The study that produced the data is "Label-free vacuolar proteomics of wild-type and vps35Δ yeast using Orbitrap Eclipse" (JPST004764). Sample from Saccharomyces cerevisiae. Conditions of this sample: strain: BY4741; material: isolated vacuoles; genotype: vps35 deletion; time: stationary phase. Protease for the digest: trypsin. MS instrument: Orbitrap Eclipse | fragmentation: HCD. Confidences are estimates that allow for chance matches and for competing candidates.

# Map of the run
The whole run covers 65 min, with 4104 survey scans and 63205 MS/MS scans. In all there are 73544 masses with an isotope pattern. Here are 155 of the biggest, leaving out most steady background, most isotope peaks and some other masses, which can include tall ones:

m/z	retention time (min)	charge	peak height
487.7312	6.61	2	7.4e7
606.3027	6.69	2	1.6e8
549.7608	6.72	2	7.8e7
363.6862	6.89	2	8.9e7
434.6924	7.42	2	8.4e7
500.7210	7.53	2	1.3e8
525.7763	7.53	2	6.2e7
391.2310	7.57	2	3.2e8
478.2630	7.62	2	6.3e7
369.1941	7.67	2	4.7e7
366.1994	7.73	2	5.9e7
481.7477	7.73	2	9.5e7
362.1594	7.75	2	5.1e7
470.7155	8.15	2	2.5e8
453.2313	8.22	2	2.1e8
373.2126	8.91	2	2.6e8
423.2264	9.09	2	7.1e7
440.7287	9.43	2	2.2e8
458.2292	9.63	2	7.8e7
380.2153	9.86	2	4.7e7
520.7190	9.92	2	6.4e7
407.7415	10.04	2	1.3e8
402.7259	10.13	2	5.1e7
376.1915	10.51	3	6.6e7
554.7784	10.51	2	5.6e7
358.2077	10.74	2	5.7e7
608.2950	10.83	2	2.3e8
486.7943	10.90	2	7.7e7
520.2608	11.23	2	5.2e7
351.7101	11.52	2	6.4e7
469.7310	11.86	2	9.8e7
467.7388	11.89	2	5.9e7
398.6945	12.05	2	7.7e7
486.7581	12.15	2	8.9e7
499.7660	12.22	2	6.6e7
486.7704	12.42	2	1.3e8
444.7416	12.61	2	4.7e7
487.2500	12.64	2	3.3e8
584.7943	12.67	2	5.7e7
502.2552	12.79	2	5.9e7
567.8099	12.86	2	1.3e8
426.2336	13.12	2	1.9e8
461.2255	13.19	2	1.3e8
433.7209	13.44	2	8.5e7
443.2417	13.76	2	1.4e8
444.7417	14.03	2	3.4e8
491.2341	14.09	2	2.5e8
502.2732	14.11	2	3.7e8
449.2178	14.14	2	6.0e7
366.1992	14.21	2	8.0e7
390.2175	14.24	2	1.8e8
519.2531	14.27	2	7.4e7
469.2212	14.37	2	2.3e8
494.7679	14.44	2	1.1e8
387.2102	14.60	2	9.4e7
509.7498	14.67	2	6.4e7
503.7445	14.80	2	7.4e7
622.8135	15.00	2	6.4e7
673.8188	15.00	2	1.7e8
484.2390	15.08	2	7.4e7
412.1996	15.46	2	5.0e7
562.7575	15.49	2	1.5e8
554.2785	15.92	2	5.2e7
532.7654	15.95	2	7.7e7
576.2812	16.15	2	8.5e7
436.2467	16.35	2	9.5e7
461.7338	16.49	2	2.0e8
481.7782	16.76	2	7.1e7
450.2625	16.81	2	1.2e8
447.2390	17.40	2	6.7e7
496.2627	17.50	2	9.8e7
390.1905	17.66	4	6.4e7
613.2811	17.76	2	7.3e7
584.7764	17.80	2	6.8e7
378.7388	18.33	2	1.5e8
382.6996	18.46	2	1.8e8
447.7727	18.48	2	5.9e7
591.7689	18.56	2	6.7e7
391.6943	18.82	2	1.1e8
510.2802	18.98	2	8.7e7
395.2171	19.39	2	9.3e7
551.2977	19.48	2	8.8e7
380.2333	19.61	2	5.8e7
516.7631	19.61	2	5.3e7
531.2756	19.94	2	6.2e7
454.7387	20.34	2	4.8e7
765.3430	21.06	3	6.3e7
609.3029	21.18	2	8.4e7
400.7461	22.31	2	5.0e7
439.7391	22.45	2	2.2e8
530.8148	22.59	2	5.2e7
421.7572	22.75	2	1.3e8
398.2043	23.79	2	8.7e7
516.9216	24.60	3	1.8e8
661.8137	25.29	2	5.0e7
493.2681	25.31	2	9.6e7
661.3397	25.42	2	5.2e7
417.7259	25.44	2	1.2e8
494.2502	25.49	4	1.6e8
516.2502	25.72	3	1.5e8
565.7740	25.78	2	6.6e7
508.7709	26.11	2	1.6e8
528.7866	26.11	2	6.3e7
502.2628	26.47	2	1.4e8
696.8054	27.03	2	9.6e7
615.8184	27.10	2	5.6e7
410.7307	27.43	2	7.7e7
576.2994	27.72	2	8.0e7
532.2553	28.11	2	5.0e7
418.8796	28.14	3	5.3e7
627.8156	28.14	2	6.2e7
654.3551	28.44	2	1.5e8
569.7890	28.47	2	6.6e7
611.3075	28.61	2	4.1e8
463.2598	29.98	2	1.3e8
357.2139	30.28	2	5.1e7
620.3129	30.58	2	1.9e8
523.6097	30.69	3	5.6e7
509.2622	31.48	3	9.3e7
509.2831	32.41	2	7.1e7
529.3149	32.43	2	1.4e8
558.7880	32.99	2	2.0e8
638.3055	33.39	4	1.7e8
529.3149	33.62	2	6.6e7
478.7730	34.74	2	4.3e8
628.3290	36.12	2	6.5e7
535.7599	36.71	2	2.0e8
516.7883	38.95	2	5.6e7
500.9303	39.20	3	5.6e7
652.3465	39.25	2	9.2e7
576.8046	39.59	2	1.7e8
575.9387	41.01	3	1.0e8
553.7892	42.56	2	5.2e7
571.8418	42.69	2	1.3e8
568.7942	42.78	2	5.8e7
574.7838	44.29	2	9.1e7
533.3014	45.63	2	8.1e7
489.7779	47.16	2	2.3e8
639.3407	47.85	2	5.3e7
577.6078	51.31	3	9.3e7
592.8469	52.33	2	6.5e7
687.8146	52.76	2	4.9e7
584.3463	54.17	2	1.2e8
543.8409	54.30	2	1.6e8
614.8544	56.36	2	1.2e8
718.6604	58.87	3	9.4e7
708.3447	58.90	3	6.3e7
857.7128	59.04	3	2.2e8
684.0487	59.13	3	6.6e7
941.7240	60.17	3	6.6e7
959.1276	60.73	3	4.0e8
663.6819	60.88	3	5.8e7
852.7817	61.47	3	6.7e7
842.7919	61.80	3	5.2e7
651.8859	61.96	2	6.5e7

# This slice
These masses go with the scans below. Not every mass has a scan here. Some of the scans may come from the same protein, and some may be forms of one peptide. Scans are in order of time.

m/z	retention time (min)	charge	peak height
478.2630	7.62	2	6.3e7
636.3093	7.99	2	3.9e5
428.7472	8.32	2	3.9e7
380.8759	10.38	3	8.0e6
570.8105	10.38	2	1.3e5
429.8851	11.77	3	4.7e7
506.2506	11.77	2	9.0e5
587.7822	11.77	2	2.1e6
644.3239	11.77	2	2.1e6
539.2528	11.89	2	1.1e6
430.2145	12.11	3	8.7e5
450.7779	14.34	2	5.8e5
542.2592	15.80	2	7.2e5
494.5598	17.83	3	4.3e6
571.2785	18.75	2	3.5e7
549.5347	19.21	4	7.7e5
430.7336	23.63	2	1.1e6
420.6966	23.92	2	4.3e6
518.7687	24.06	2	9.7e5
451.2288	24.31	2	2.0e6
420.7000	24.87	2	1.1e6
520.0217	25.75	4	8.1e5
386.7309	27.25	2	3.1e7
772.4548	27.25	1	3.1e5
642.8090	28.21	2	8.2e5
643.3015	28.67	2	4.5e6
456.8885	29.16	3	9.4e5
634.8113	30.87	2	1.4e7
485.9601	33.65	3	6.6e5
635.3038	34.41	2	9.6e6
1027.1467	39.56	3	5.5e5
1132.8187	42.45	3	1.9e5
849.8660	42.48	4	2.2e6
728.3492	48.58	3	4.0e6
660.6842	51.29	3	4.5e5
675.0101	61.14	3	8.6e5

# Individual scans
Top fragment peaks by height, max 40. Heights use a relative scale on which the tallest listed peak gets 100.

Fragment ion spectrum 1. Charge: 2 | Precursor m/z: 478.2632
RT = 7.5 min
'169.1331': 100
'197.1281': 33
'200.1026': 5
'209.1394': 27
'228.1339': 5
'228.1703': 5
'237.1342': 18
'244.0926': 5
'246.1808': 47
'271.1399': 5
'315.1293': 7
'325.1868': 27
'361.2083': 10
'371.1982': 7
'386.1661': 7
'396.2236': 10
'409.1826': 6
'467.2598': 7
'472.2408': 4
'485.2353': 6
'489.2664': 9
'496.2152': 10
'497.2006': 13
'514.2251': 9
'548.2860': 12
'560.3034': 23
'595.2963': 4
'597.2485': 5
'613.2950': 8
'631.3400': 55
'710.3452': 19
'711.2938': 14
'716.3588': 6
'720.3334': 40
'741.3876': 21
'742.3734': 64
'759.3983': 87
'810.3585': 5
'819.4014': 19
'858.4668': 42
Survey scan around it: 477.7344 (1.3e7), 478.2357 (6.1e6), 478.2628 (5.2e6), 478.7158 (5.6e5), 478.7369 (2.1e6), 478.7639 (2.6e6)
Peak identities: y2 = 246.1808, y3 = 361.2083, y4 = 489.2664, y5 = 560.3034, y6 = 631.3400, y7 = 759.3983, y8 = 858.4668, b2 = 197.1281, b3 = 325.1868, b4 = 396.2236, b5 = 467.2598, b7 = 710.3452, y2-H2O = 228.1703, y4-NH3 = 472.2408, y7-H2O = 741.3876, y7-NH3 = 742.3734, y7-H2O++ = 371.1982, a2 = 169.1331, int(QA) = 200.1026, int(VQ) = 228.1339, int(QD) = 244.0926, int(QAA) = 271.1399, int(AQD) = 315.1293, int(AAQD) = 386.1661
Proposed peptide: PVQAAQDVK
P(correct): 0.99
Source protein: Long-chain-fatty-acid--CoA ligase 1 (FAA1, P30624)

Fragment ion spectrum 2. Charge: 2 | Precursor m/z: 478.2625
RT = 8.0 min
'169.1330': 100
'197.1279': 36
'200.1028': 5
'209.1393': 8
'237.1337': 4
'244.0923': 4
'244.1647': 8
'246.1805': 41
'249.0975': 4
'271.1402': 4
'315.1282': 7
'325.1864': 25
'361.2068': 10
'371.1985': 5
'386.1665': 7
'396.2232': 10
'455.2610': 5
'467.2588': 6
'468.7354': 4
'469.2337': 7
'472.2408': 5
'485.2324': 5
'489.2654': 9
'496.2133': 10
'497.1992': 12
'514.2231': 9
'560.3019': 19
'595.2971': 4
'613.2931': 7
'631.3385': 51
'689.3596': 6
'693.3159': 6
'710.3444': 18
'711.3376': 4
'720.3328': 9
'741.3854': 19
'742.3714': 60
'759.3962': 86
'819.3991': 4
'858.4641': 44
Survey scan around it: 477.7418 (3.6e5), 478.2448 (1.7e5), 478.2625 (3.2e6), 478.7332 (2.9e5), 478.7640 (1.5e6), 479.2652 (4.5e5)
The same precursor as scan 1 and at about the same time. The peaks in common include scan 1's b7, y2, y3, y4, y5, y6, y7 and y8.
Peak identities: y2 = 246.1805, y3 = 361.2068, y4 = 489.2654, y5 = 560.3019, y6 = 631.3385, y7 = 759.3962, y8 = 858.4641, b2 = 197.1279, b3 = 325.1864, b4 = 396.2232, b5 = 467.2588, b7 = 710.3444, y4-NH3 = 472.2408, y7-H2O = 741.3854, y7-NH3 = 742.3714, y7-H2O++ = 371.1985, b7-NH3 = 693.3159, a2 = 169.1330, int(QA) = 200.1028, int(QD) = 244.0923, int(QAA) = 271.1402, int(AQD) = 315.1282, int(AAQD) = 386.1665
Proposed peptide: PVQAAQDVK
P(correct): 0.99
Source protein: Long-chain-fatty-acid--CoA ligase 1 (FAA1, P30624)

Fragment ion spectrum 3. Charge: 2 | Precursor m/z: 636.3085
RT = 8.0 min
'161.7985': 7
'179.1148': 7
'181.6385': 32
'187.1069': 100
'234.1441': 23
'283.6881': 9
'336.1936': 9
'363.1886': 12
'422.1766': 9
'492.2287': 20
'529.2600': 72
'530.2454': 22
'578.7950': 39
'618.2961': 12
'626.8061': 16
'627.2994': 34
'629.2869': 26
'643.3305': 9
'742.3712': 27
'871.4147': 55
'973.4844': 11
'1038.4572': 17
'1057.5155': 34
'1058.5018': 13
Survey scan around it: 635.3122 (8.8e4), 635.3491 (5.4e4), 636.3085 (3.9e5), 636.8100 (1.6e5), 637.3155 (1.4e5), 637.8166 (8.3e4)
Peak identities: y2 = 234.1441, y3 = 363.1886, y4 = 492.2287, y5 = 629.2869, y6 = 742.3712, y7 = 871.4147, y8 = 1057.5155, y8++ = 529.2600, y9++ = 578.7950, b4 = 530.2454, b5 = 643.3305, a2 = 187.1069, prec-H2O++ = 627.2994
Proposed peptide: DVK[Carboxymethyl]EIHEESK
P(correct): 0.75
Source protein: Long-chain-fatty-acid--CoA ligase 1 (FAA1, P30624), if the peptide is right

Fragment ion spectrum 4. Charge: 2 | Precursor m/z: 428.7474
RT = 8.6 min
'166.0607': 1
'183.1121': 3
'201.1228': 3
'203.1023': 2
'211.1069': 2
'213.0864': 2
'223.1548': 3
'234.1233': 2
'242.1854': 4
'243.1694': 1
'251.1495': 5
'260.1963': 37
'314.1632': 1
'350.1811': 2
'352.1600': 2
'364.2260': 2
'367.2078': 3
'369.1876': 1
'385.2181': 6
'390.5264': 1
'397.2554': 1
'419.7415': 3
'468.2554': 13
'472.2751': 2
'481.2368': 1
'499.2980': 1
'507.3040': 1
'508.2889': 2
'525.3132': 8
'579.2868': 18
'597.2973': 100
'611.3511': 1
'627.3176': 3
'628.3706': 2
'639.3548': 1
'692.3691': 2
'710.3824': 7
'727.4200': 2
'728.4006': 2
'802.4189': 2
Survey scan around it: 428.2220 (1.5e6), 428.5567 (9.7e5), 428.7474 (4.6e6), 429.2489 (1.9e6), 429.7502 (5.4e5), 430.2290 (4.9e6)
Peak identities: y2 = 260.1963, y4 = 472.2751, y5 = 628.3706, y6++ = 364.2260, b3 = 385.2181, b5 = 597.2973, b6 = 710.3824, y2-H2O = 242.1854, y2-NH3 = 243.1694, y5-NH3 = 611.3511, b2-H2O = 211.1069, b3-H2O = 367.2078, b5-H2O = 579.2868, b6-H2O = 692.3691, a2 = 201.1228, prec-H2O++ = 419.7415, int(PD) = 213.0864, int(RPD) = 369.1876, int(VRPD) = 468.2554
Proposed peptide: EVRPDIK
P(correct): 0.99
Source protein: Long-chain-fatty-acid--CoA ligase 1 (FAA1, P30624) (or a close relative)
Probable co-eluting peptide: LHTEYNQHIK/3 at m/z 428.22, with b2 = 251.1495, y3 = 397.2554, b4 = 481.2368, y4 = 525.3132, y5 = 639.3548, y6 = 802.4189

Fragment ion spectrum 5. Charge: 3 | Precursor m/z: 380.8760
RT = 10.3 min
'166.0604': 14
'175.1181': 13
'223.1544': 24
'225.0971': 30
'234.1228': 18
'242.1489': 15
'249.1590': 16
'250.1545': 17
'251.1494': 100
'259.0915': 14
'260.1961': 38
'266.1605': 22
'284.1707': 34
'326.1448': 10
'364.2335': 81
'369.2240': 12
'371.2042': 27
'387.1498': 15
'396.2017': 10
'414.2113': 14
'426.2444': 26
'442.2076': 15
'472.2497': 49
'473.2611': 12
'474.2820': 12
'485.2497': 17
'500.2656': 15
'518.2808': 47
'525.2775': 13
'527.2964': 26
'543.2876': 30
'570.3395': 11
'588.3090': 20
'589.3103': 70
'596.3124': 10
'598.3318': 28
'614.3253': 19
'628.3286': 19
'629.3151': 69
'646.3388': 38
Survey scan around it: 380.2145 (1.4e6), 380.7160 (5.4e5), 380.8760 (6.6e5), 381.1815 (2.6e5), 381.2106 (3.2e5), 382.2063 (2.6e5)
Peak identities: y2 = 284.1707, y3 = 371.2042, y4 = 472.2497, y5 = 543.2876, y6 = 614.3253, b2 = 251.1494, b3 = 364.2335, b4 = 527.2964, b5 = 598.3318, y2-H2O = 266.1605, y5-H2O = 525.2775, y6-H2O = 596.3124, a2 = 223.1544, a5 = 570.3395, int(SH) = 225.0971, int(TSH) = 326.1448, int(HLY) = 414.2113, int(HLYA) = 485.2497
Proposed peptide: LHLYAATSHK
P(correct): 0.99
Source protein: Long-chain-fatty-acid--CoA ligase 1 (FAA1, P30624)

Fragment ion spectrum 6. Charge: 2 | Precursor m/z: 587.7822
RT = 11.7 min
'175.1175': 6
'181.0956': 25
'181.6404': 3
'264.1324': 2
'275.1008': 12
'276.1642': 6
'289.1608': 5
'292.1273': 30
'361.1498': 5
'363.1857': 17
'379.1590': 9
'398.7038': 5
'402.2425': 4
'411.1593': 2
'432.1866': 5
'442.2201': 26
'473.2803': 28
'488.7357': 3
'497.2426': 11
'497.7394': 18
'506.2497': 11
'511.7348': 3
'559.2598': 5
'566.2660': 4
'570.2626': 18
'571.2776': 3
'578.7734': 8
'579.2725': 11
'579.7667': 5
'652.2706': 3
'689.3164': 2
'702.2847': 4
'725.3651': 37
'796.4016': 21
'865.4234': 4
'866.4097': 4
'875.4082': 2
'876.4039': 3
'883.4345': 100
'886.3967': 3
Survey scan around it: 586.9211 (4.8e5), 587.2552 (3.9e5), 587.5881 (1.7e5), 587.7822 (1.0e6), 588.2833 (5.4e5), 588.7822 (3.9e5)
Peak identities: y1 = 175.1175, y2 = 289.1608, y3 = 402.2425, y4 = 473.2803, y6 = 725.3651, y6++ = 363.1857, y7 = 796.4016, y7++ = 398.7038, y8 = 883.4345, y8++ = 442.2201, y9++ = 506.2497, b2 = 292.1273, b3 = 379.1590, b6 = 702.2847, b8 = 886.3967, y5-NH3 = 571.2776, y8-H2O = 865.4234, y8-NH3 = 866.4097, y9-H2O++ = 497.2426, y9-NH3++ = 497.7394, b2-NH3 = 275.1008, b3-H2O = 361.1498, b4-H2O = 432.1866, a2 = 264.1324, prec-H2O++ = 578.7734, prec-NH3++ = 579.2725, int(SAHD) = 411.1593
Proposed peptide: YQSAHDAINR
P(correct): 0.99
Source protein: Long-chain-fatty-acid--CoA ligase 1 (FAA1, P30624)

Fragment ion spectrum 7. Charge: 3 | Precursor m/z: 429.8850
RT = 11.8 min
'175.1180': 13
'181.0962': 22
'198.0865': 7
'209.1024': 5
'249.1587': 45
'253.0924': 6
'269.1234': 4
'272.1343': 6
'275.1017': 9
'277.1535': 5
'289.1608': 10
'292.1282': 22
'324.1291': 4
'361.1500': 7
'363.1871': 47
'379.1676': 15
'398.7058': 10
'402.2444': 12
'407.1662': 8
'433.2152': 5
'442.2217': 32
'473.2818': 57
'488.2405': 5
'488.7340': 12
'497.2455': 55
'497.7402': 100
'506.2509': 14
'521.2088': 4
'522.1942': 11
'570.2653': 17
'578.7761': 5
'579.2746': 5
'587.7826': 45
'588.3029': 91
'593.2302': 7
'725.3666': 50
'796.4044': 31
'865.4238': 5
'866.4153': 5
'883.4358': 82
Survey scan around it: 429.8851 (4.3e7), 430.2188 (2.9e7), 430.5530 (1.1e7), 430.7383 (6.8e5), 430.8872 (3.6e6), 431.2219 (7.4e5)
Compared with scan 6, this peptide measures about 113.08 Da heavier. The two peak together, so the shorter may have broken off the longer in the ion source. The peaks in common include scan 6's y4, y6, y6++, y7, y7++, y8, y8++ and y9++.
Peak identities: y1 = 175.1180, y2 = 289.1608, y3 = 402.2444, y4 = 473.2818, y5 = 588.3029, y6 = 725.3666, y6++ = 363.1871, y7 = 796.4044, y7++ = 398.7058, y8 = 883.4358, y8++ = 442.2217, y9++ = 506.2509, y10++ = 587.7826, b2 = 277.1535, y2-NH3 = 272.1343, y8-H2O = 865.4238, y8-NH3 = 866.4153, y8-H2O++ = 433.2152, y9-H2O++ = 497.2455, y9-NH3++ = 497.7402, y10-H2O++ = 578.7761, y10-NH3++ = 579.2746, a2 = 249.1587, int(AH) = 209.1024, int(HD) = 253.0924, int(YQ) = 292.1282, int(AHD) = 324.1291
Proposed peptide: IYQSAHDAINR
P(correct): 0.99
Source protein: Long-chain-fatty-acid--CoA ligase 1 (FAA1, P30624)

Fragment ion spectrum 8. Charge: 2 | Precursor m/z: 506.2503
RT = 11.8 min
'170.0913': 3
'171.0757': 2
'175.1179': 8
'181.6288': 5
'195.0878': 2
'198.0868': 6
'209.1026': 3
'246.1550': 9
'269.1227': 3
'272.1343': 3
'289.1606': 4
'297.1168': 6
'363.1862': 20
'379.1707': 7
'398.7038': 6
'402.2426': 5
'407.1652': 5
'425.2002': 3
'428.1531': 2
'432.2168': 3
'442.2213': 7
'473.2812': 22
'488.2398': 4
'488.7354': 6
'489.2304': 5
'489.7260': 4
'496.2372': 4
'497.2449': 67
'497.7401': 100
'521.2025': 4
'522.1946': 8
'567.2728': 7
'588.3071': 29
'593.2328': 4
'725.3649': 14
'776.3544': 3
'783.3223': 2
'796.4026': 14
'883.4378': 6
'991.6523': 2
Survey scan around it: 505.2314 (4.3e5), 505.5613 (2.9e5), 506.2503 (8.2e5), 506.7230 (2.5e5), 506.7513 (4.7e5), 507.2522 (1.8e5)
Compared with scan 6, the neutral mass is about 163.06 Da lighter. The two peak together, so the shorter may have broken off the longer in the ion source. Recurring here: scan 6's y3, y4, y6, y6++, y7, y7++, y8 and y8++.
Peak identities: y1 = 175.1179, y2 = 289.1606, y3 = 402.2426, y4 = 473.2812, y5 = 588.3071, y6 = 725.3649, y6++ = 363.1862, y7 = 796.4026, y7++ = 398.7038, y8 = 883.4378, y8++ = 442.2213, y2-NH3 = 272.1343, b2-H2O = 198.0868, b3-H2O = 269.1227, b4-NH3 = 407.1652, b5-H2O = 521.2025, b5-NH3 = 522.1946, b6-NH3 = 593.2328, b6-NH3++ = 297.1168, prec-H2O++ = 497.2449, prec-NH3++ = 497.7401, int(AH) = 209.1026
Proposed peptide: QSAHDAINR
P(correct): 0.99
Source protein: Long-chain-fatty-acid--CoA ligase 1 (FAA1, P30624)

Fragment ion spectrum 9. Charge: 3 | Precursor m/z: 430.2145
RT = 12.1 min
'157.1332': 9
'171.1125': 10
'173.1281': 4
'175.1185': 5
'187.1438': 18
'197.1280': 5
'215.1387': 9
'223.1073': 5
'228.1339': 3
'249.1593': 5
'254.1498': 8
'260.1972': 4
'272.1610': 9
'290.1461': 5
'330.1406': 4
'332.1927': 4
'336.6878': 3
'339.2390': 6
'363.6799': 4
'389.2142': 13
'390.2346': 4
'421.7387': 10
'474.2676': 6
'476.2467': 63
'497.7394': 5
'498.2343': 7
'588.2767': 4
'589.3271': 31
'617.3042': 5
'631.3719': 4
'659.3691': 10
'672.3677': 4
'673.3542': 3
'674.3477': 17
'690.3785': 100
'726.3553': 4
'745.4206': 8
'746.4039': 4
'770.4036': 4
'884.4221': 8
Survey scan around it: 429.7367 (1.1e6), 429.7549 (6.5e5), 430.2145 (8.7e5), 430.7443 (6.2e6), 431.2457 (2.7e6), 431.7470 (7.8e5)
Compared with scan 7, this peptide measures about 0.99 Da heavier. Shared peaks include that scan's y1. Shifted by that mass, divided by the ion's charge: scan 7's y2 to 290.1461, y4 to 474.2676, y6 to 726.3553, y6++ to 363.6799, y8 to 884.4221.
Peak identities: y1 = 175.1185, y2 = 290.1461, y4 = 474.2676, y6 = 726.3553, y6++ = 363.6799, y8 = 884.4221, y10++ = 588.2767, y9-H2O++ = 497.7394, y9-NH3++ = 498.2343, a2 = 249.1593
Proposed peptide: IYQSAHDAIN[Deamidated]R
P(correct): 0.80
Source protein: Long-chain-fatty-acid--CoA ligase 1 (FAA1, P30624), if the peptide is right

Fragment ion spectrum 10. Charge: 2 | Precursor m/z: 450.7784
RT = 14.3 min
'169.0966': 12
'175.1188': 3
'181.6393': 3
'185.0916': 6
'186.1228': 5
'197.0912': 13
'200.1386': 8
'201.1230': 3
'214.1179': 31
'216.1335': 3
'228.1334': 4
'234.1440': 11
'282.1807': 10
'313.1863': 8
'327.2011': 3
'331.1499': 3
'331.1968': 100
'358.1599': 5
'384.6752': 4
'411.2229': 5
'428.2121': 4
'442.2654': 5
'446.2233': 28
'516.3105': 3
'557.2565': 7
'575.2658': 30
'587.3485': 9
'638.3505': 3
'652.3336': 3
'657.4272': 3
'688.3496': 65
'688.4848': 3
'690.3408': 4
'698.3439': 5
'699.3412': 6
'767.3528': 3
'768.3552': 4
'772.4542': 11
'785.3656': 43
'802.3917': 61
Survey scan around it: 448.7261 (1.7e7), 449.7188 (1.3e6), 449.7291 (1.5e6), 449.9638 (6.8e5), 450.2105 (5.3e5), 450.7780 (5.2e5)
Peak identities: y4++ = 216.1335, y6 = 657.4272, y7 = 772.4542, b6-NH3 = 638.3505, prec-NH3++ = 442.2654
Proposed peptide: KDILNAVK
P(correct): 0.90
Source protein: Long-chain-fatty-acid--CoA ligase 1 (FAA1, P30624)
Probable co-eluting peptide: VNLEDPSK/2 at m/z 451.23, with b2 = 214.1179, y2 = 234.1440, b3 = 327.2011, y3 = 331.1968, y4 = 446.2233, y5 = 575.2658, y6 = 688.3496, y7 = 802.3917

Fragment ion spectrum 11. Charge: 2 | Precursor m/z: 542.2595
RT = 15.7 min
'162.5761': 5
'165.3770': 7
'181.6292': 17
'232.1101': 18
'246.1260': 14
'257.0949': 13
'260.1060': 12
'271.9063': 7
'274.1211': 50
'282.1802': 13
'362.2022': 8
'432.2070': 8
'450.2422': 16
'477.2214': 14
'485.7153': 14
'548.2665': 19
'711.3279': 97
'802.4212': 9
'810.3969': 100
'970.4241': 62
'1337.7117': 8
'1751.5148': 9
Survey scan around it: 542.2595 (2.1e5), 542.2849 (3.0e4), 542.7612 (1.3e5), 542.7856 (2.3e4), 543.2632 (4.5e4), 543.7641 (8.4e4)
Peak identities: y3 = 362.2022, y5 = 548.2665, y6 = 711.3279, y7 = 810.3969, y8 = 970.4241, y8++ = 485.7153, b2 = 274.1211, a2 = 246.1260, int(C[Carbamidomethyl]V-CO) = 232.1101, int(C[Carbamidomethyl]V) = 260.1060
Proposed peptide: IC[Carbamidomethyl]VYADQSK
P(correct): 0.99
Source protein: Long-chain-fatty-acid--CoA ligase 1 (FAA1, P30624)

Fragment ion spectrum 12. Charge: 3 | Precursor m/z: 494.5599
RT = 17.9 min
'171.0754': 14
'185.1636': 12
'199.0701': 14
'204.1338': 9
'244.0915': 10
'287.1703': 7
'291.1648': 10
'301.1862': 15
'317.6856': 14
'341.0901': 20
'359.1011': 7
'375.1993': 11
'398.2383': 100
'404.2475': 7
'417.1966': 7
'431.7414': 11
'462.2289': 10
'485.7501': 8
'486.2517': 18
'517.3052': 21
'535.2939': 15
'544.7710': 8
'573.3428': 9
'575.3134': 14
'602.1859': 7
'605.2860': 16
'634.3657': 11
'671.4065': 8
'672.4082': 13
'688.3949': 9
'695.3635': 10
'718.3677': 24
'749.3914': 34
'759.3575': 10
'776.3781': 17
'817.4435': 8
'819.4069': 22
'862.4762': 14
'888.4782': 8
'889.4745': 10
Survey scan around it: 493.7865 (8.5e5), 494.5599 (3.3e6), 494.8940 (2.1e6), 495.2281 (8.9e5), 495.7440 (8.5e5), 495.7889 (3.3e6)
Peak identities: y2 = 204.1338, y3 = 301.1862, y4 = 398.2383, y5 = 535.2939, y6 = 634.3657, y6++ = 317.6856, y7 = 749.3914, y7++ = 375.1993, y8 = 862.4762, y8++ = 431.7414, y10-NH3++ = 544.7710, b2-H2O = 199.0701, b3-H2O = 359.1011, b5-H2O = 602.1859, int(NE) = 244.0915
Proposed peptide: ESC[Carbamidomethyl]NEIDVHPPGK
P(correct): 0.99
Source protein: Long-chain-fatty-acid--CoA ligase 1 (FAA1, P30624)

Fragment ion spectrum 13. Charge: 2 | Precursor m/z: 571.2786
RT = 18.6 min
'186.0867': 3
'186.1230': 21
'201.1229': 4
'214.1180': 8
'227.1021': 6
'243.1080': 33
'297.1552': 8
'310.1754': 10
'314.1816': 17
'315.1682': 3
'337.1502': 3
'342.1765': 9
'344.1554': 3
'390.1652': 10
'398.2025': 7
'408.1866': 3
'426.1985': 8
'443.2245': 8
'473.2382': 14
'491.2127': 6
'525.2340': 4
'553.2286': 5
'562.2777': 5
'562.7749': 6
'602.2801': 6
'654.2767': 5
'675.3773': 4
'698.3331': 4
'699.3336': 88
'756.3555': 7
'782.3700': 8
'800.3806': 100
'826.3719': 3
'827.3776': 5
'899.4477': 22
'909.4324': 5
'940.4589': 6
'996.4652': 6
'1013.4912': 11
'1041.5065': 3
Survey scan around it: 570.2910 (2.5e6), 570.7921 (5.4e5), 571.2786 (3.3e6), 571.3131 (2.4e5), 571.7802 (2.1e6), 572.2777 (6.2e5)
Peak identities: y2 = 310.1754, y3 = 473.2382, y4 = 602.2801, y5 = 699.3336, y6 = 800.3806, y7 = 899.4477, y8 = 1013.4912, b3 = 243.1080, b4 = 342.1765, b5 = 443.2245, y6-H2O = 782.3700, y8-NH3 = 996.4652, b5-NH3 = 426.1985, a4 = 314.1816, prec-H2O++ = 562.2777, int(AN) = 186.0867, int(NV-CO) = 186.1230, int(VT) = 201.1229, int(NV) = 214.1180, int(PE) = 227.1021, int(NVT-H2O) = 297.1552, int(NVT) = 315.1682, int(PEY) = 390.1652, int(TPEY) = 491.2127, int(PEYY) = 553.2286, prec-H2O++ M+1 = 562.7749
Proposed peptide: GANVTPEYYK
P(correct): 0.99
Source protein: Long-chain-fatty-acid--CoA ligase 1 (FAA1, P30624)

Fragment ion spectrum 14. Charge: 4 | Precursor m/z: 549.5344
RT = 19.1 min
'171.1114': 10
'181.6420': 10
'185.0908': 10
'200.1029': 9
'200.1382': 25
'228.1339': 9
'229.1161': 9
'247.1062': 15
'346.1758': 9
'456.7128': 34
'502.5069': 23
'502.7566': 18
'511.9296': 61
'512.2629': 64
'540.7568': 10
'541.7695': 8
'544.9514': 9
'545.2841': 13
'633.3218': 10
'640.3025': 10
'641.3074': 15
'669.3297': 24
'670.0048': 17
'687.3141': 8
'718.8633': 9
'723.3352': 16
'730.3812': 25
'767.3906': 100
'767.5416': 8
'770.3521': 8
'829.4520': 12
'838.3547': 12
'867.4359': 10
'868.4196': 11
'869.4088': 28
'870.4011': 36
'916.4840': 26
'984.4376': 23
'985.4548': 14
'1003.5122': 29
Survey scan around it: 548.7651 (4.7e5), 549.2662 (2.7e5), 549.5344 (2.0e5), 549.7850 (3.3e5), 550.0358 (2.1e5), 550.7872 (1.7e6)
Peak identities: y12++ = 669.3297, y13++ = 718.8633, y14++ = 767.3906, y14+++ = 511.9296, y15+++ = 544.9514, b2 = 171.1114, y14+++ M+1 = 512.2629, y15+++ M+1 = 545.2841
Proposed peptide: VAQYTVPVGK[Carbamidomethyl]AANEHETAPR
P(correct): 0.35
Source protein: Long-chain-fatty-acid--CoA ligase 1 (FAA1, P30624), if the peptide is right

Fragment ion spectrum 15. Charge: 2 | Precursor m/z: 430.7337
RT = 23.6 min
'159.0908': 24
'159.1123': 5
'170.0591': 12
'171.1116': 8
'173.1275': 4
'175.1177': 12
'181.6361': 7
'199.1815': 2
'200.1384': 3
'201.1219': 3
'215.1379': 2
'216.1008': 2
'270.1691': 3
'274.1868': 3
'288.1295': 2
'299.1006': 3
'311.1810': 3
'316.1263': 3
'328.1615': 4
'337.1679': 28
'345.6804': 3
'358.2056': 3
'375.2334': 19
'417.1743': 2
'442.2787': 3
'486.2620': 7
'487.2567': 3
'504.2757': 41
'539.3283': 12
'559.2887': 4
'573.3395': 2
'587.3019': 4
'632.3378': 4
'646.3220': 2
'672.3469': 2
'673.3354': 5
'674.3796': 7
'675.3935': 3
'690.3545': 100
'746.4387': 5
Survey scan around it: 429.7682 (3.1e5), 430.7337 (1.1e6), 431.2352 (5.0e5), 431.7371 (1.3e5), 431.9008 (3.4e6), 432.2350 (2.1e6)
Peak identities: y1 = 175.1177, y2 = 274.1868, y3 = 375.2334, y4 = 504.2757, y5 = 690.3545, y5++ = 345.6804, b2 = 171.1116, y3-NH3 = 358.2056, y4-H2O = 486.2620, y5-H2O = 672.3469, y5-NH3++ = 337.1679, int(TV-CO) = 173.1275, int(TV) = 201.1219, int(WE) = 316.1263, int(WET) = 417.1743, imm. W = 159.0908
Proposed peptide: AVWETVR
P(correct): 0.99
Source protein: Long-chain-fatty-acid--CoA ligase 1 (FAA1, P30624) (or a close relative)

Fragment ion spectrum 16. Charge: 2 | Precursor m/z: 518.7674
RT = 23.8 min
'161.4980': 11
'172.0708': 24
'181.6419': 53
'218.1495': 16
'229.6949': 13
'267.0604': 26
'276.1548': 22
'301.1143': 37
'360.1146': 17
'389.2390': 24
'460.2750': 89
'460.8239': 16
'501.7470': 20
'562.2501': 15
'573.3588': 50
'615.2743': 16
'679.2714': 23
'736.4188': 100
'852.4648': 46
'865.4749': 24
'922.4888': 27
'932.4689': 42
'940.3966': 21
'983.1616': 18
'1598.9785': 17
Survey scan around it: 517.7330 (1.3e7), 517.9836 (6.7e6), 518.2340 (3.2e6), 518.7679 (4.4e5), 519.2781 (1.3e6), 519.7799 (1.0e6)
Peak identities: y2 = 276.1548, y3 = 389.2390, y4 = 460.2750, y5 = 573.3588, y6 = 736.4188, y7 = 865.4749, y8 = 922.4888, b2 = 172.0708, b3 = 301.1143
Proposed peptide: NGEYIALEK
P(correct): 0.99
Source protein: Long-chain-fatty-acid--CoA ligase 1 (FAA1, P30624) (or a close relative)

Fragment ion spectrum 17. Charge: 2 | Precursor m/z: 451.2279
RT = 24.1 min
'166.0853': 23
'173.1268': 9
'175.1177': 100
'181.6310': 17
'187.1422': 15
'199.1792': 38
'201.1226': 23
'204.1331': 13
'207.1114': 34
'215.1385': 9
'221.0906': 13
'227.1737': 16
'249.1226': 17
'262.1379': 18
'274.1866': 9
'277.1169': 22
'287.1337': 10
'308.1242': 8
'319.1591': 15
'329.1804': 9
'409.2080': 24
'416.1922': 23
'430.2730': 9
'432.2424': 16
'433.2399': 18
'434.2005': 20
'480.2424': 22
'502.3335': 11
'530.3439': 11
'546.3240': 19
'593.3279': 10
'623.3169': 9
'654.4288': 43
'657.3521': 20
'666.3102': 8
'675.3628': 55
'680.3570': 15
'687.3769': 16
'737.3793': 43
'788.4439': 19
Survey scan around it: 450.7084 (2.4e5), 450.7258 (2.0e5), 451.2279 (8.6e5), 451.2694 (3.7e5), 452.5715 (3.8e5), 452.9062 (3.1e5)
Peak identities: y2 = 262.1379, y3 = 409.2080, y4 = 480.2424, y5 = 593.3279, y6 = 680.3570, y7 = 737.3793, b2 = 221.0906, b3 = 308.1242
Proposed peptide: YGSIAFDK via the M+1 peak
P(correct): 0.99
Source protein: Regulator of drug sensitivity 2 (RDS2, P19541)

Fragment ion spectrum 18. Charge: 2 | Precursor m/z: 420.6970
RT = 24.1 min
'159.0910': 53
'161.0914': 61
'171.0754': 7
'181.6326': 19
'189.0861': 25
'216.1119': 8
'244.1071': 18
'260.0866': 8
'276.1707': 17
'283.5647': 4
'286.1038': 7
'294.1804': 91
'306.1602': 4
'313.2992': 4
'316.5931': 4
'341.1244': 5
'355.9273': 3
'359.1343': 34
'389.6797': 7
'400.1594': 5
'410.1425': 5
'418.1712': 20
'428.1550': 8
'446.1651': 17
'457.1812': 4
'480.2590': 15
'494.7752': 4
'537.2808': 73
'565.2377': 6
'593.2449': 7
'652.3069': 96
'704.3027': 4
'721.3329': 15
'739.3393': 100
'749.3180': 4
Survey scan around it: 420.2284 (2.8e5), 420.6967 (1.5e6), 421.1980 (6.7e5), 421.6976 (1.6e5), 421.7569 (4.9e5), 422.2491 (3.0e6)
Peak identities: y2 = 294.1804, y3 = 480.2590, y4 = 537.2808, y5 = 652.3069, y6 = 739.3393, b2 = 189.0861, y2-H2O = 276.1707, y6-H2O = 721.3329, b2-H2O = 171.0754, b3-H2O = 286.1038, a2 = 161.0914, int(GW-CO) = 216.1119, int(GW) = 244.1071, int(SDG) = 260.0866, int(DGW) = 359.1343, int(SDGW) = 446.1651, imm. W = 159.0910
Proposed peptide: TSDGWFK
P(correct): 0.99
Source protein: Long-chain-fatty-acid--CoA ligase 1 (FAA1, P30624)

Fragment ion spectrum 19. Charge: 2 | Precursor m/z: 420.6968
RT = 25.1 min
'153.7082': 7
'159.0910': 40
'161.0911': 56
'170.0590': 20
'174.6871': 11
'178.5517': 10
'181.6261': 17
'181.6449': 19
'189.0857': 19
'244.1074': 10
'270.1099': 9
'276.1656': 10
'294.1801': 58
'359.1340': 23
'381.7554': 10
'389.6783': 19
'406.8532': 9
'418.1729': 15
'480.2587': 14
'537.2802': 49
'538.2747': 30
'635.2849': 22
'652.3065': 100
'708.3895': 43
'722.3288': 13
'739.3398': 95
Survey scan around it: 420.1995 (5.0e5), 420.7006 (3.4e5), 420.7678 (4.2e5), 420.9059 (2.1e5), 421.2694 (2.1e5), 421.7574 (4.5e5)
Same precursor as scan 18. Shared peaks include scan 18's b2, y2, y3, y4, y5 and y6.
Peak identities: y2 = 294.1801, y3 = 480.2587, y4 = 537.2802, y5 = 652.3065, y6 = 739.3398, b2 = 189.0857, y5-NH3 = 635.2849, a2 = 161.0911, int(GW) = 244.1074, int(DGW) = 359.1340, imm. W = 159.0910
Proposed peptide: TSDGWFK
P(correct): 0.99
Source protein: Long-chain-fatty-acid--CoA ligase 1 (FAA1, P30624)

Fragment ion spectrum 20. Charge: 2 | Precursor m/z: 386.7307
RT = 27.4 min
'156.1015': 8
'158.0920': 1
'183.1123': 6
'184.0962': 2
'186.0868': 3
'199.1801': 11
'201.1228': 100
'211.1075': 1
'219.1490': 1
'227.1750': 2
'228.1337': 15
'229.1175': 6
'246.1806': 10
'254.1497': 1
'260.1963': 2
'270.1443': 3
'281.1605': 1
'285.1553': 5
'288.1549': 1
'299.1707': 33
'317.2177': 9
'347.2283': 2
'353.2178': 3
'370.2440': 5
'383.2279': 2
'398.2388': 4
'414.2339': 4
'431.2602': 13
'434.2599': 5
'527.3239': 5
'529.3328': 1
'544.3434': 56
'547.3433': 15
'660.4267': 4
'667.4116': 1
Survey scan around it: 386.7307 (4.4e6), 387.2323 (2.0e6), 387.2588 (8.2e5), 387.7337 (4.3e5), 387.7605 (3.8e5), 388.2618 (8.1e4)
Peak identities: y2 = 246.1806, y3 = 317.2177, y4 = 431.2602, y5 = 544.3434, b2 = 229.1175, y4-NH3 = 414.2339, b2-H2O = 211.1075, a2 = 201.1228, int(NA-CO) = 158.0920, int(NA) = 186.0868, int(IL-CO) = 199.1801, int(IL) = 227.1750, int(LN) = 228.1337, int(NAV) = 285.1553, int(LNA) = 299.1707, int(LNAV) = 398.2388
Proposed peptide: DILNAVK
P(correct): 0.95
Source protein: Long-chain-fatty-acid--CoA ligase 1 (FAA1, P30624)

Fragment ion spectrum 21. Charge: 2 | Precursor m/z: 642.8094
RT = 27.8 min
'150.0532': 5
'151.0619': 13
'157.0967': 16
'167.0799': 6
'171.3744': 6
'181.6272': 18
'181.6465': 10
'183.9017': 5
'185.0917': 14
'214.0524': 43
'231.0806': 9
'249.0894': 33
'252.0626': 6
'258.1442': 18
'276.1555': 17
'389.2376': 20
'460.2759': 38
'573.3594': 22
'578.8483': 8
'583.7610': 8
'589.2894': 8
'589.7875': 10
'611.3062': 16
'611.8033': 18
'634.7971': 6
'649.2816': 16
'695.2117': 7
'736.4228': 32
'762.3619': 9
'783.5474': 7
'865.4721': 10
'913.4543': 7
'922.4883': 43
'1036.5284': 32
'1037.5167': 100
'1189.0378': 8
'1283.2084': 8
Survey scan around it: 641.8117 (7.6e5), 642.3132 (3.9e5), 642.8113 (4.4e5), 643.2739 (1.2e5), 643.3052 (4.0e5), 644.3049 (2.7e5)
Against scan 16, this peptide measures about 248.08 Da heavier. The peaks in common include scan 16's y2, y3, y4, y5, y6, y7 and y8.
Peak identities: y2 = 276.1555, y3 = 389.2376, y4 = 460.2759, y5 = 573.3594, y6 = 736.4228, y7 = 865.4721, y8 = 922.4883, y9 = 1036.5284, b2 = 249.0894, y2-H2O = 258.1442, b2-CH4SO = 185.0917, b2-H2O = 231.0806
Proposed peptide: TM[Oxidation]NGEYIALEK
P(correct): 0.99
Source protein: Long-chain-fatty-acid--CoA ligase 1 (FAA1, P30624)

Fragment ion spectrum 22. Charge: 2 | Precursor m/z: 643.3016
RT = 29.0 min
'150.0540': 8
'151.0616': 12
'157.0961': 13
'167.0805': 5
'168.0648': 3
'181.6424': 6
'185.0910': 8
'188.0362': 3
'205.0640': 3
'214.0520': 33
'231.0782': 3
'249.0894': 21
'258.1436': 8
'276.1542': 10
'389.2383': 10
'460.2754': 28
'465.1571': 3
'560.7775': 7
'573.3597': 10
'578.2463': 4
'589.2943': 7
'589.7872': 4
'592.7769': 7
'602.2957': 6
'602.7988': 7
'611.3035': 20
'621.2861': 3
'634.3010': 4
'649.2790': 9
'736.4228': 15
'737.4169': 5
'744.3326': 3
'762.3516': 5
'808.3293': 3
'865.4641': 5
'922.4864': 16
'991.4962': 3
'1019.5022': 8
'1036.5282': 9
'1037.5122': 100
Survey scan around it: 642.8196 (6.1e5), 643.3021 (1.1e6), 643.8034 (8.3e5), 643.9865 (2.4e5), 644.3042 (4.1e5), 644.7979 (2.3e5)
Compared with scan 21, the neutral mass is about 0.98 Da heavier. Recurring here: that scan's b2, y2, y3, y4, y5, y6, y7 and y8. Moved by the same mass: scan 21's y9 to 1037.5122.
Peak identities: y2 = 276.1542, y3 = 389.2383, y4 = 460.2754, y5 = 573.3597, y6 = 736.4228, y7 = 865.4641, y8 = 922.4864, y9 = 1037.5122, y10++ = 592.7769, b2 = 249.0894, y2-H2O = 258.1436, y9-H2O = 1019.5022, y10-CH4SO++ = 560.7775, b2-CH4SO = 185.0910, b2-H2O = 231.0782, prec-CH4SO++ = 611.3035, prec-H2O++ = 634.3010, int(N[Deamidated]GEY) = 465.1571
Proposed peptide: TM[Oxidation]N[Deamidated]GEYIALEK
P(correct): 0.99
Source protein: Long-chain-fatty-acid--CoA ligase 1 (FAA1, P30624)

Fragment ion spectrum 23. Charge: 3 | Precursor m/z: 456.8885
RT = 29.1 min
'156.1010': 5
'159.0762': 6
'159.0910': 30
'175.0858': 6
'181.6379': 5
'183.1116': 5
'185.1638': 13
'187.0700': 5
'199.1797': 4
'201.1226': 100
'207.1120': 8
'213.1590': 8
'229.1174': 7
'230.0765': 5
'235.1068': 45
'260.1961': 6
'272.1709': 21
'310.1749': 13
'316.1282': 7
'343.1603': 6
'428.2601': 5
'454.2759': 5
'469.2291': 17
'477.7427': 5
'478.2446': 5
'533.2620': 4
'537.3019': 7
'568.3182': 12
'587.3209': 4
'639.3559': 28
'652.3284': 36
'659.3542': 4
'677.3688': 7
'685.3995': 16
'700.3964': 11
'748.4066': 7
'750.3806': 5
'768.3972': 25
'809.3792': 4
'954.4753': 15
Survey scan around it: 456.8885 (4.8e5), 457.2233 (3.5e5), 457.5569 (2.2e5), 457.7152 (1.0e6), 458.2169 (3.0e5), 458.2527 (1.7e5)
Peak identities: y2 = 260.1961, y4 = 454.2759, y5 = 568.3182, y6 = 639.3559, y7 = 768.3972, y8 = 954.4753, y8++ = 477.7427, b2 = 229.1174, y7-H2O = 750.3806, y8-NH3++ = 469.2291, y9-H2O++ = 533.2620, a2 = 201.1226, int(GE-CO) = 159.0762, int(GE) = 187.0700, int(EW) = 316.1282, imm. W = 159.0910, y8++ M+1 = 478.2446
Proposed peptide: DIGEWEANGHLK
P(correct): 0.99
Source protein: Long-chain-fatty-acid--CoA ligase 1 (FAA1, P30624)

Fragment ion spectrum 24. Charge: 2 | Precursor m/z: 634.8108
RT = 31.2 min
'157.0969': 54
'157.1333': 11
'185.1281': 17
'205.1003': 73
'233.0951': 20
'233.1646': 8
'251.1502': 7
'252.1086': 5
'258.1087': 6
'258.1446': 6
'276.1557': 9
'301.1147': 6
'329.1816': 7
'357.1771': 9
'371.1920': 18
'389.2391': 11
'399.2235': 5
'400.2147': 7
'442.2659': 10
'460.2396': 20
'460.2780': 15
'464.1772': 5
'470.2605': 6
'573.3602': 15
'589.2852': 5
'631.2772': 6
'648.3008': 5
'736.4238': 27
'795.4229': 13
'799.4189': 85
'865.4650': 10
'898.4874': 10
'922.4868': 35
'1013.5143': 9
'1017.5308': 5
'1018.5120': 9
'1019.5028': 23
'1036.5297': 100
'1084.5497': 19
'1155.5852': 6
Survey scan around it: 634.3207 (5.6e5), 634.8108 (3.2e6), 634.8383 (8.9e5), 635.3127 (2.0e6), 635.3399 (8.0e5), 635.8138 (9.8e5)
Against scan 21, this peptide measures about 16.00 Da lighter. The peaks in common include that scan's y2, y3, y4, y5, y6, y7, y8 and y9. Moved by the same mass: that scan's b2 to 233.0951.
Peak identities: y2 = 276.1557, y3 = 389.2391, y4 = 460.2780, y5 = 573.3602, y6 = 736.4238, y7 = 865.4650, y8 = 922.4868, y9 = 1036.5297, b2 = 233.0951, y2-H2O = 258.1446, y4-H2O = 442.2659, y9-H2O = 1018.5120, y9-NH3 = 1019.5028, a2 = 205.1003, int(IA-CO) = 157.1333, int(IA) = 185.1281, int(NGE) = 301.1147, int(NGEY) = 464.1772
Proposed peptide: TMNGEYIALEK
P(correct): 0.99
Source protein: Long-chain-fatty-acid--CoA ligase 1 (FAA1, P30624)

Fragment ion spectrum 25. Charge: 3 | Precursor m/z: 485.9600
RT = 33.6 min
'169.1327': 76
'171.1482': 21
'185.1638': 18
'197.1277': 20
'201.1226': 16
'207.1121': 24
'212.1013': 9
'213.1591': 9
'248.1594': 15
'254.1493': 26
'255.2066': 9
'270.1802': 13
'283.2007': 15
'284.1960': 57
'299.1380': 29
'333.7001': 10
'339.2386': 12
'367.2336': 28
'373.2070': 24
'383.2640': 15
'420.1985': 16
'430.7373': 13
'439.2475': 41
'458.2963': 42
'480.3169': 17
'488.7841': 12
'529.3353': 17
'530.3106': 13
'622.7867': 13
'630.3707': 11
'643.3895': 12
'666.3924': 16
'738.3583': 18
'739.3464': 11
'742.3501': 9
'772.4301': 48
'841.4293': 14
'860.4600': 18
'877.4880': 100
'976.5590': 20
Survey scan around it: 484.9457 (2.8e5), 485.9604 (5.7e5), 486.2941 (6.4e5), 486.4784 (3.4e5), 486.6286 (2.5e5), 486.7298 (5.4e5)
Peak identities: y2 = 248.1594, y4 = 458.2963, y5 = 529.3353, y6 = 666.3924, y6++ = 333.7001, y8 = 877.4880, y8++ = 439.2475, y9 = 976.5590, y9++ = 488.7841, y12++ = 630.3707, b2 = 197.1277, b3 = 254.1493, b4 = 367.2336, b5 = 480.3169, y8-NH3 = 860.4600, y8-NH3++ = 430.7373, a2 = 169.1327, a4 = 339.2386, int(IV-CO) = 185.1638, int(PN) = 212.1013, int(IV) = 213.1591, int(VGI) = 270.1802, int(GII) = 284.1960, int(VGII) = 383.2640, int(PNHA) = 420.1985
Proposed peptide: PVGIIVPNHAPLTK
P(correct): 0.99
Source protein: Long-chain-fatty-acid--CoA ligase 1 (FAA1, P30624)

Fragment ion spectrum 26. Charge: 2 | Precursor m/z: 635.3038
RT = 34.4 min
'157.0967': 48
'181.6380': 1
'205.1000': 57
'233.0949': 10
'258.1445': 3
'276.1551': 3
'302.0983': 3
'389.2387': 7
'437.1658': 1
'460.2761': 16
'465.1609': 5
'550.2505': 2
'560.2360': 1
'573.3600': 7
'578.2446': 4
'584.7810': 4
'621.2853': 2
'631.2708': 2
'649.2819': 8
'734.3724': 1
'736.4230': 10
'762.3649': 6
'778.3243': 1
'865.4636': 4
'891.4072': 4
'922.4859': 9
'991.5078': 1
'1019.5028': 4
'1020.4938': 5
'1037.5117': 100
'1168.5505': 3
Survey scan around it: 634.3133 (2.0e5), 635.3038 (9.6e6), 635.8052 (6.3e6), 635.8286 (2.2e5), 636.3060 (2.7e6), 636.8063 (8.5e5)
Compared with scan 24, the neutral mass is about 0.99 Da heavier. The peaks in common include that scan's b2, y2, y3, y4, y5, y6, y7 and y8. Shifted by that mass: that scan's y9 to 1037.5117.
Peak identities: y2 = 276.1551, y3 = 389.2387, y4 = 460.2761, y5 = 573.3600, y6 = 736.4230, y7 = 865.4636, y8 = 922.4859, y9 = 1037.5117, y10 = 1168.5505, y10++ = 584.7810, b2 = 233.0949, y2-H2O = 258.1445, y9-H2O = 1019.5028, y9-NH3 = 1020.4938, a2 = 205.1000, int(N[Deamidated]GE) = 302.0983, int(N[Deamidated]GEY) = 465.1609
Proposed peptide: TMN[Deamidated]GEYIALEK
P(correct): 0.99
Source protein: Long-chain-fatty-acid--CoA ligase 1 (FAA1, P30624)

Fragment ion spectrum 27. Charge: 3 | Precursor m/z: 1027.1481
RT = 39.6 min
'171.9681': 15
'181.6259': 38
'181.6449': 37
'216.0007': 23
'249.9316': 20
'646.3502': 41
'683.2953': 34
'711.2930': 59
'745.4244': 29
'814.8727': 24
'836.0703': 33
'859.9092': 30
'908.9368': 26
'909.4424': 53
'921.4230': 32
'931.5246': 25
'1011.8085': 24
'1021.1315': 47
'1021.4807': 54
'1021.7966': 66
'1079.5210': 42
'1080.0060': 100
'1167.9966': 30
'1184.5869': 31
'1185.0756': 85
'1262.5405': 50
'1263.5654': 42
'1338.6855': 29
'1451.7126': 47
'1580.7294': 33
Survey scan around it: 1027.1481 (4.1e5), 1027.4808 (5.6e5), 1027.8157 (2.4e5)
Peak identities: nothing assigned
Proposed peptide: no reliable match

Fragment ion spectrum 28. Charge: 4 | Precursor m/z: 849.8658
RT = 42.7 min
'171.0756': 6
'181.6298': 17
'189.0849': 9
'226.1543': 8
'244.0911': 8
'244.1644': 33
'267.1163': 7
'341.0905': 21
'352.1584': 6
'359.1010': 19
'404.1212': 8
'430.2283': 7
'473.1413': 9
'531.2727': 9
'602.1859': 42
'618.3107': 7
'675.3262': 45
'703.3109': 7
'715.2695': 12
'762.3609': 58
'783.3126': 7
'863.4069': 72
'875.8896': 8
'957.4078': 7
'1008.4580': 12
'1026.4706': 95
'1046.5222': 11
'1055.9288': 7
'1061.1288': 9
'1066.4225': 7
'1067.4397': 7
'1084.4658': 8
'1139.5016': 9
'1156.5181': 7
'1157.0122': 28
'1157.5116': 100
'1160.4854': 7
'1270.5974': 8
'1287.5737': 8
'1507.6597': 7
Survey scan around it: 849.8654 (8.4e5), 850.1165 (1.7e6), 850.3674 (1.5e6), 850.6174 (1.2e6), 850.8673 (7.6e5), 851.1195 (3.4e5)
Peak identities: y2 = 244.1644, y4 = 430.2283, y5 = 531.2727, y6 = 618.3107, y7 = 675.3262, y8 = 762.3609, y9 = 863.4069, y10 = 1026.4706, y11 = 1157.5116, y12 = 1270.5974, y21++ = 1157.0122, y2-H2O = 226.1543, y10-H2O = 1008.4580, y11-H2O = 1139.5016, b3-H2O = 359.1010, b4-H2O = 473.1413, b5-H2O = 602.1859, b6-H2O = 715.2695, b9-H2O = 1066.4225, a2 = 189.0849, int(NE) = 244.0911, int(DVH) = 352.1584, int(C[Carbamidomethyl]NE) = 404.1212
Proposed peptide: ESC[Carbamidomethyl]NEIDVHPPGKDDLC[Carbamidomethyl]C[Carbamidomethyl]IMYTSGSTGEPK
P(correct): 0.90
Source protein: Long-chain-fatty-acid--CoA ligase 1 (FAA1, P30624)

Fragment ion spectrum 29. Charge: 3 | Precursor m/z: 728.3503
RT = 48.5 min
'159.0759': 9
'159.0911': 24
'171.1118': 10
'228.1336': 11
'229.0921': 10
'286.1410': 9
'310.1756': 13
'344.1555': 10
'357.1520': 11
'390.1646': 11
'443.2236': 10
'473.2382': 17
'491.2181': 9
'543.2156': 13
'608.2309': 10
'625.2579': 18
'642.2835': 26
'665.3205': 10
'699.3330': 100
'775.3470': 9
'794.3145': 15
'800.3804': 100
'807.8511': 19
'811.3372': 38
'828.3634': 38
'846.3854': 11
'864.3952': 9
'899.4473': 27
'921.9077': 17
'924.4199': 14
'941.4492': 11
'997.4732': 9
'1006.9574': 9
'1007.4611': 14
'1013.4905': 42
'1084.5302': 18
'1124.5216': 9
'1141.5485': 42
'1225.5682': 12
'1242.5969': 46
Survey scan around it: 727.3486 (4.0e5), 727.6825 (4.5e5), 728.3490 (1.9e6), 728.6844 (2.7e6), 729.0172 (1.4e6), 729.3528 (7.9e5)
Against scan 13, the neutral mass is about 1041.49 Da heavier. Recurring here: scan 13's y2, y3, y5, y6, y7 and y8.
Peak identities: y2 = 310.1756, y3 = 473.2382, y5 = 699.3330, y6 = 800.3804, y7 = 899.4473, y8 = 1013.4905, y9 = 1084.5302, y10 = 1141.5485, y11 = 1242.5969, b2 = 229.0921, b3 = 357.1520, b5 = 543.2156, b6 = 642.2835, b7 = 828.3634, b8 = 941.4492, y10-NH3 = 1124.5216, y11-NH3 = 1225.5682, b6-NH3 = 625.2579, b7-NH3 = 811.3372, b8-NH3 = 924.4199, int(TG) = 159.0759, int(GEV) = 286.1410, int(TGAN) = 344.1555, int(PEY) = 390.1646, imm. W = 159.0911
Proposed peptide: NNQGEVWITGANVTPEYYK
P(correct): 0.99
Source protein: Long-chain-fatty-acid--CoA ligase 1 (FAA1, P30624)
Probable co-eluting peptide: AVGIDLGTTYSC[Carbamidomethyl]VAHFSNDR/3 at m/z 728.34, with b2 = 171.1118, b3 = 228.1336, y4 = 491.2181, y6 = 775.3470, y7 = 846.3854

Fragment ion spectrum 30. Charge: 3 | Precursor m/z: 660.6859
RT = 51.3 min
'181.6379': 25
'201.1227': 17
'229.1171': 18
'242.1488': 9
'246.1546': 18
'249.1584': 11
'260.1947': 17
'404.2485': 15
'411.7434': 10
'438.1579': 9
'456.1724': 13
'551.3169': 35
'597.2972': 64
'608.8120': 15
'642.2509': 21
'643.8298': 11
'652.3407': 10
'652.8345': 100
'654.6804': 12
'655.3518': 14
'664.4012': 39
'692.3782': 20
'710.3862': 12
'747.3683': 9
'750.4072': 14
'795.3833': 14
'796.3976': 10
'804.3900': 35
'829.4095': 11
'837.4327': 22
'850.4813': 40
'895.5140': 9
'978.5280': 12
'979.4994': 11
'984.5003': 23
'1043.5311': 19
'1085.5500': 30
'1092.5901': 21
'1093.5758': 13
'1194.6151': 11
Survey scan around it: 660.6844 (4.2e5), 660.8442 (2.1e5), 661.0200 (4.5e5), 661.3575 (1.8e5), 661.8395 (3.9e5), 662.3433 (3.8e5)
Relative to scan 4, the neutral mass is about 1123.56 Da heavier. Recurring here: that scan's b5, b6 and y2.
Peak identities: y2 = 260.1947, y6 = 750.4072, y7 = 837.4327, y8 = 984.5003, y9 = 1085.5500, y11++ = 692.3782, b2 = 229.1171, b5 = 597.2972, b6 = 710.3862, b7 = 895.5140, b13++ = 804.3900, b8-H2O = 978.5280, b13-H2O++ = 795.3833, a2 = 201.1227, prec-H2O+++ = 654.6804
Proposed peptide: EVRPDIK[Carbamidomethyl]TFSFDDILK
P(correct): 0.90
Source protein: Long-chain-fatty-acid--CoA ligase 1 (FAA1, P30624)

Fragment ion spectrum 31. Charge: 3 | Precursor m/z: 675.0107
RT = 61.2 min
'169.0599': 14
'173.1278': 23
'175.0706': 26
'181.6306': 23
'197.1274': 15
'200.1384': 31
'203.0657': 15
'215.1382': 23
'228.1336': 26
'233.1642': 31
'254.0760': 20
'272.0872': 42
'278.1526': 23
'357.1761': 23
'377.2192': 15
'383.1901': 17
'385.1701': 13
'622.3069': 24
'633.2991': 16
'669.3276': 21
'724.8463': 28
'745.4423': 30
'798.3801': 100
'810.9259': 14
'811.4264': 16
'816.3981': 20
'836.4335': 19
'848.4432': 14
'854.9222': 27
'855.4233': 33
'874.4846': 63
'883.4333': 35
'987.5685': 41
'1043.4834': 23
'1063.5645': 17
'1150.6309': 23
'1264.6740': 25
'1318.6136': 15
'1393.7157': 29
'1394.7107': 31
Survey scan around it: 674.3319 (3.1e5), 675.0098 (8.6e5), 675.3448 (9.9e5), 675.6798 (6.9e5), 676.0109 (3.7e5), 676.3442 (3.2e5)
Peak identities: y6 = 745.4423, y7 = 874.4846, y8 = 987.5685, y9 = 1150.6309, y10 = 1264.6740, y11 = 1393.7157, y13++ = 810.9259, b2 = 203.0657, b3-H2O = 272.0872, b4-H2O = 385.1701, a2 = 175.0706, int(NIE) = 357.1761, y13++ M+1 = 811.4264, y11 M+1 = 1394.7107
Proposed peptide: DSSINIENYLEDAK[Carboxymethyl]LIK
P(correct): 0.60
Alternatives: DSSINIENYLEDAKLIK[Carboxymethyl] 0.10
Source protein: Long-chain-fatty-acid--CoA ligase 1 (FAA1, P30624), if the peptide is right

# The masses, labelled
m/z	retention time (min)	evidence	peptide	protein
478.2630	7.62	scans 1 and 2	PVQAAQDVK	FAA1
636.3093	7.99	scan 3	DVK[Carboxymethyl]EIHEESK (uncertain)	FAA1, if the peptide is right
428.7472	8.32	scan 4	EVRPDIK	FAA1 (or a close relative)
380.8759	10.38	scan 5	LHLYAATSHK	FAA1
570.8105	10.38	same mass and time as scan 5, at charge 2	LHLYAATSHK	FAA1
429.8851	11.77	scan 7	IYQSAHDAINR	FAA1
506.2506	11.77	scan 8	QSAHDAINR	FAA1
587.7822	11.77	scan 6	YQSAHDAINR	FAA1
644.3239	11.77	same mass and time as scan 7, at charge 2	IYQSAHDAINR	FAA1
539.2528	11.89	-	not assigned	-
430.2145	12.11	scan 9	IYQSAHDAIN[Deamidated]R (uncertain)	FAA1, if the peptide is right
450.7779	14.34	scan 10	KDILNAVK	FAA1
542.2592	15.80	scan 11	IC[Carbamidomethyl]VYADQSK	FAA1
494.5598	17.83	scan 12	ESC[Carbamidomethyl]NEIDVHPPGK	FAA1
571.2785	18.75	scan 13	GANVTPEYYK	FAA1
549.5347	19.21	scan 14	VAQYTVPVGK[Carbamidomethyl]AANEHETAPR (only a guess)	FAA1, if the peptide is right
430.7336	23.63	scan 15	AVWETVR	FAA1 (or a close relative)
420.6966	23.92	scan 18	TSDGWFK	FAA1
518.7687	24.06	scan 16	NGEYIALEK	FAA1 (or a close relative)
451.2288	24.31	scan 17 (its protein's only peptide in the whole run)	YGSIAFDK via the M+1 peak	RDS2 (rests on one peptide)
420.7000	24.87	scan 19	TSDGWFK	FAA1
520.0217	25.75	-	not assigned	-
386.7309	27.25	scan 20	DILNAVK	FAA1
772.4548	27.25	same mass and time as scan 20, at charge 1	DILNAVK	FAA1
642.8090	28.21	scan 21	TM[Oxidation]NGEYIALEK	FAA1
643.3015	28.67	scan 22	TM[Oxidation]N[Deamidated]GEYIALEK	FAA1
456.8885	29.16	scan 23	DIGEWEANGHLK	FAA1
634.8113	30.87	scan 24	TMNGEYIALEK	FAA1
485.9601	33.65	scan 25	PVGIIVPNHAPLTK	FAA1
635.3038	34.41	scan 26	TMN[Deamidated]GEYIALEK	FAA1
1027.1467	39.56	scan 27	not assigned	-
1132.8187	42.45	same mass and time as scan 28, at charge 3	ESC[Carbamidomethyl]NEIDVHPPGKDDLC[Carbamidomethyl]C[Carbamidomethyl]IMYTSGSTGEPK	FAA1
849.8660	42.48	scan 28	ESC[Carbamidomethyl]NEIDVHPPGKDDLC[Carbamidomethyl]C[Carbamidomethyl]IMYTSGSTGEPK	FAA1
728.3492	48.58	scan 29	NNQGEVWITGANVTPEYYK	FAA1
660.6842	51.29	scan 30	EVRPDIK[Carbamidomethyl]TFSFDDILK	FAA1
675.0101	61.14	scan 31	DSSINIENYLEDAK[Carboxymethyl]LIK (uncertain)	FAA1, if the peptide is right

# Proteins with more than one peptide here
- Scans 1, 2, 4, 5, 6, 7, 8, 10, 11, 12, 13, 15, 16, 18, 19, 20, 21, 22, 23, 24, 25, 26, 28, 29 and 30: 20 peptides of Long-chain-fatty-acid--CoA ligase 1 (FAA1, P30624). These scans cover residues 129-138, 190-198, 217-227, 230-245, 249-278, 366-372, 501-519, 529-535, 538-549, 560-570, 584-592, 595-608 and 683-690 of its 700 residues. 3 of the peptides could also come from a close relative. Scans 3, 9, 14 and 31 may belong here too.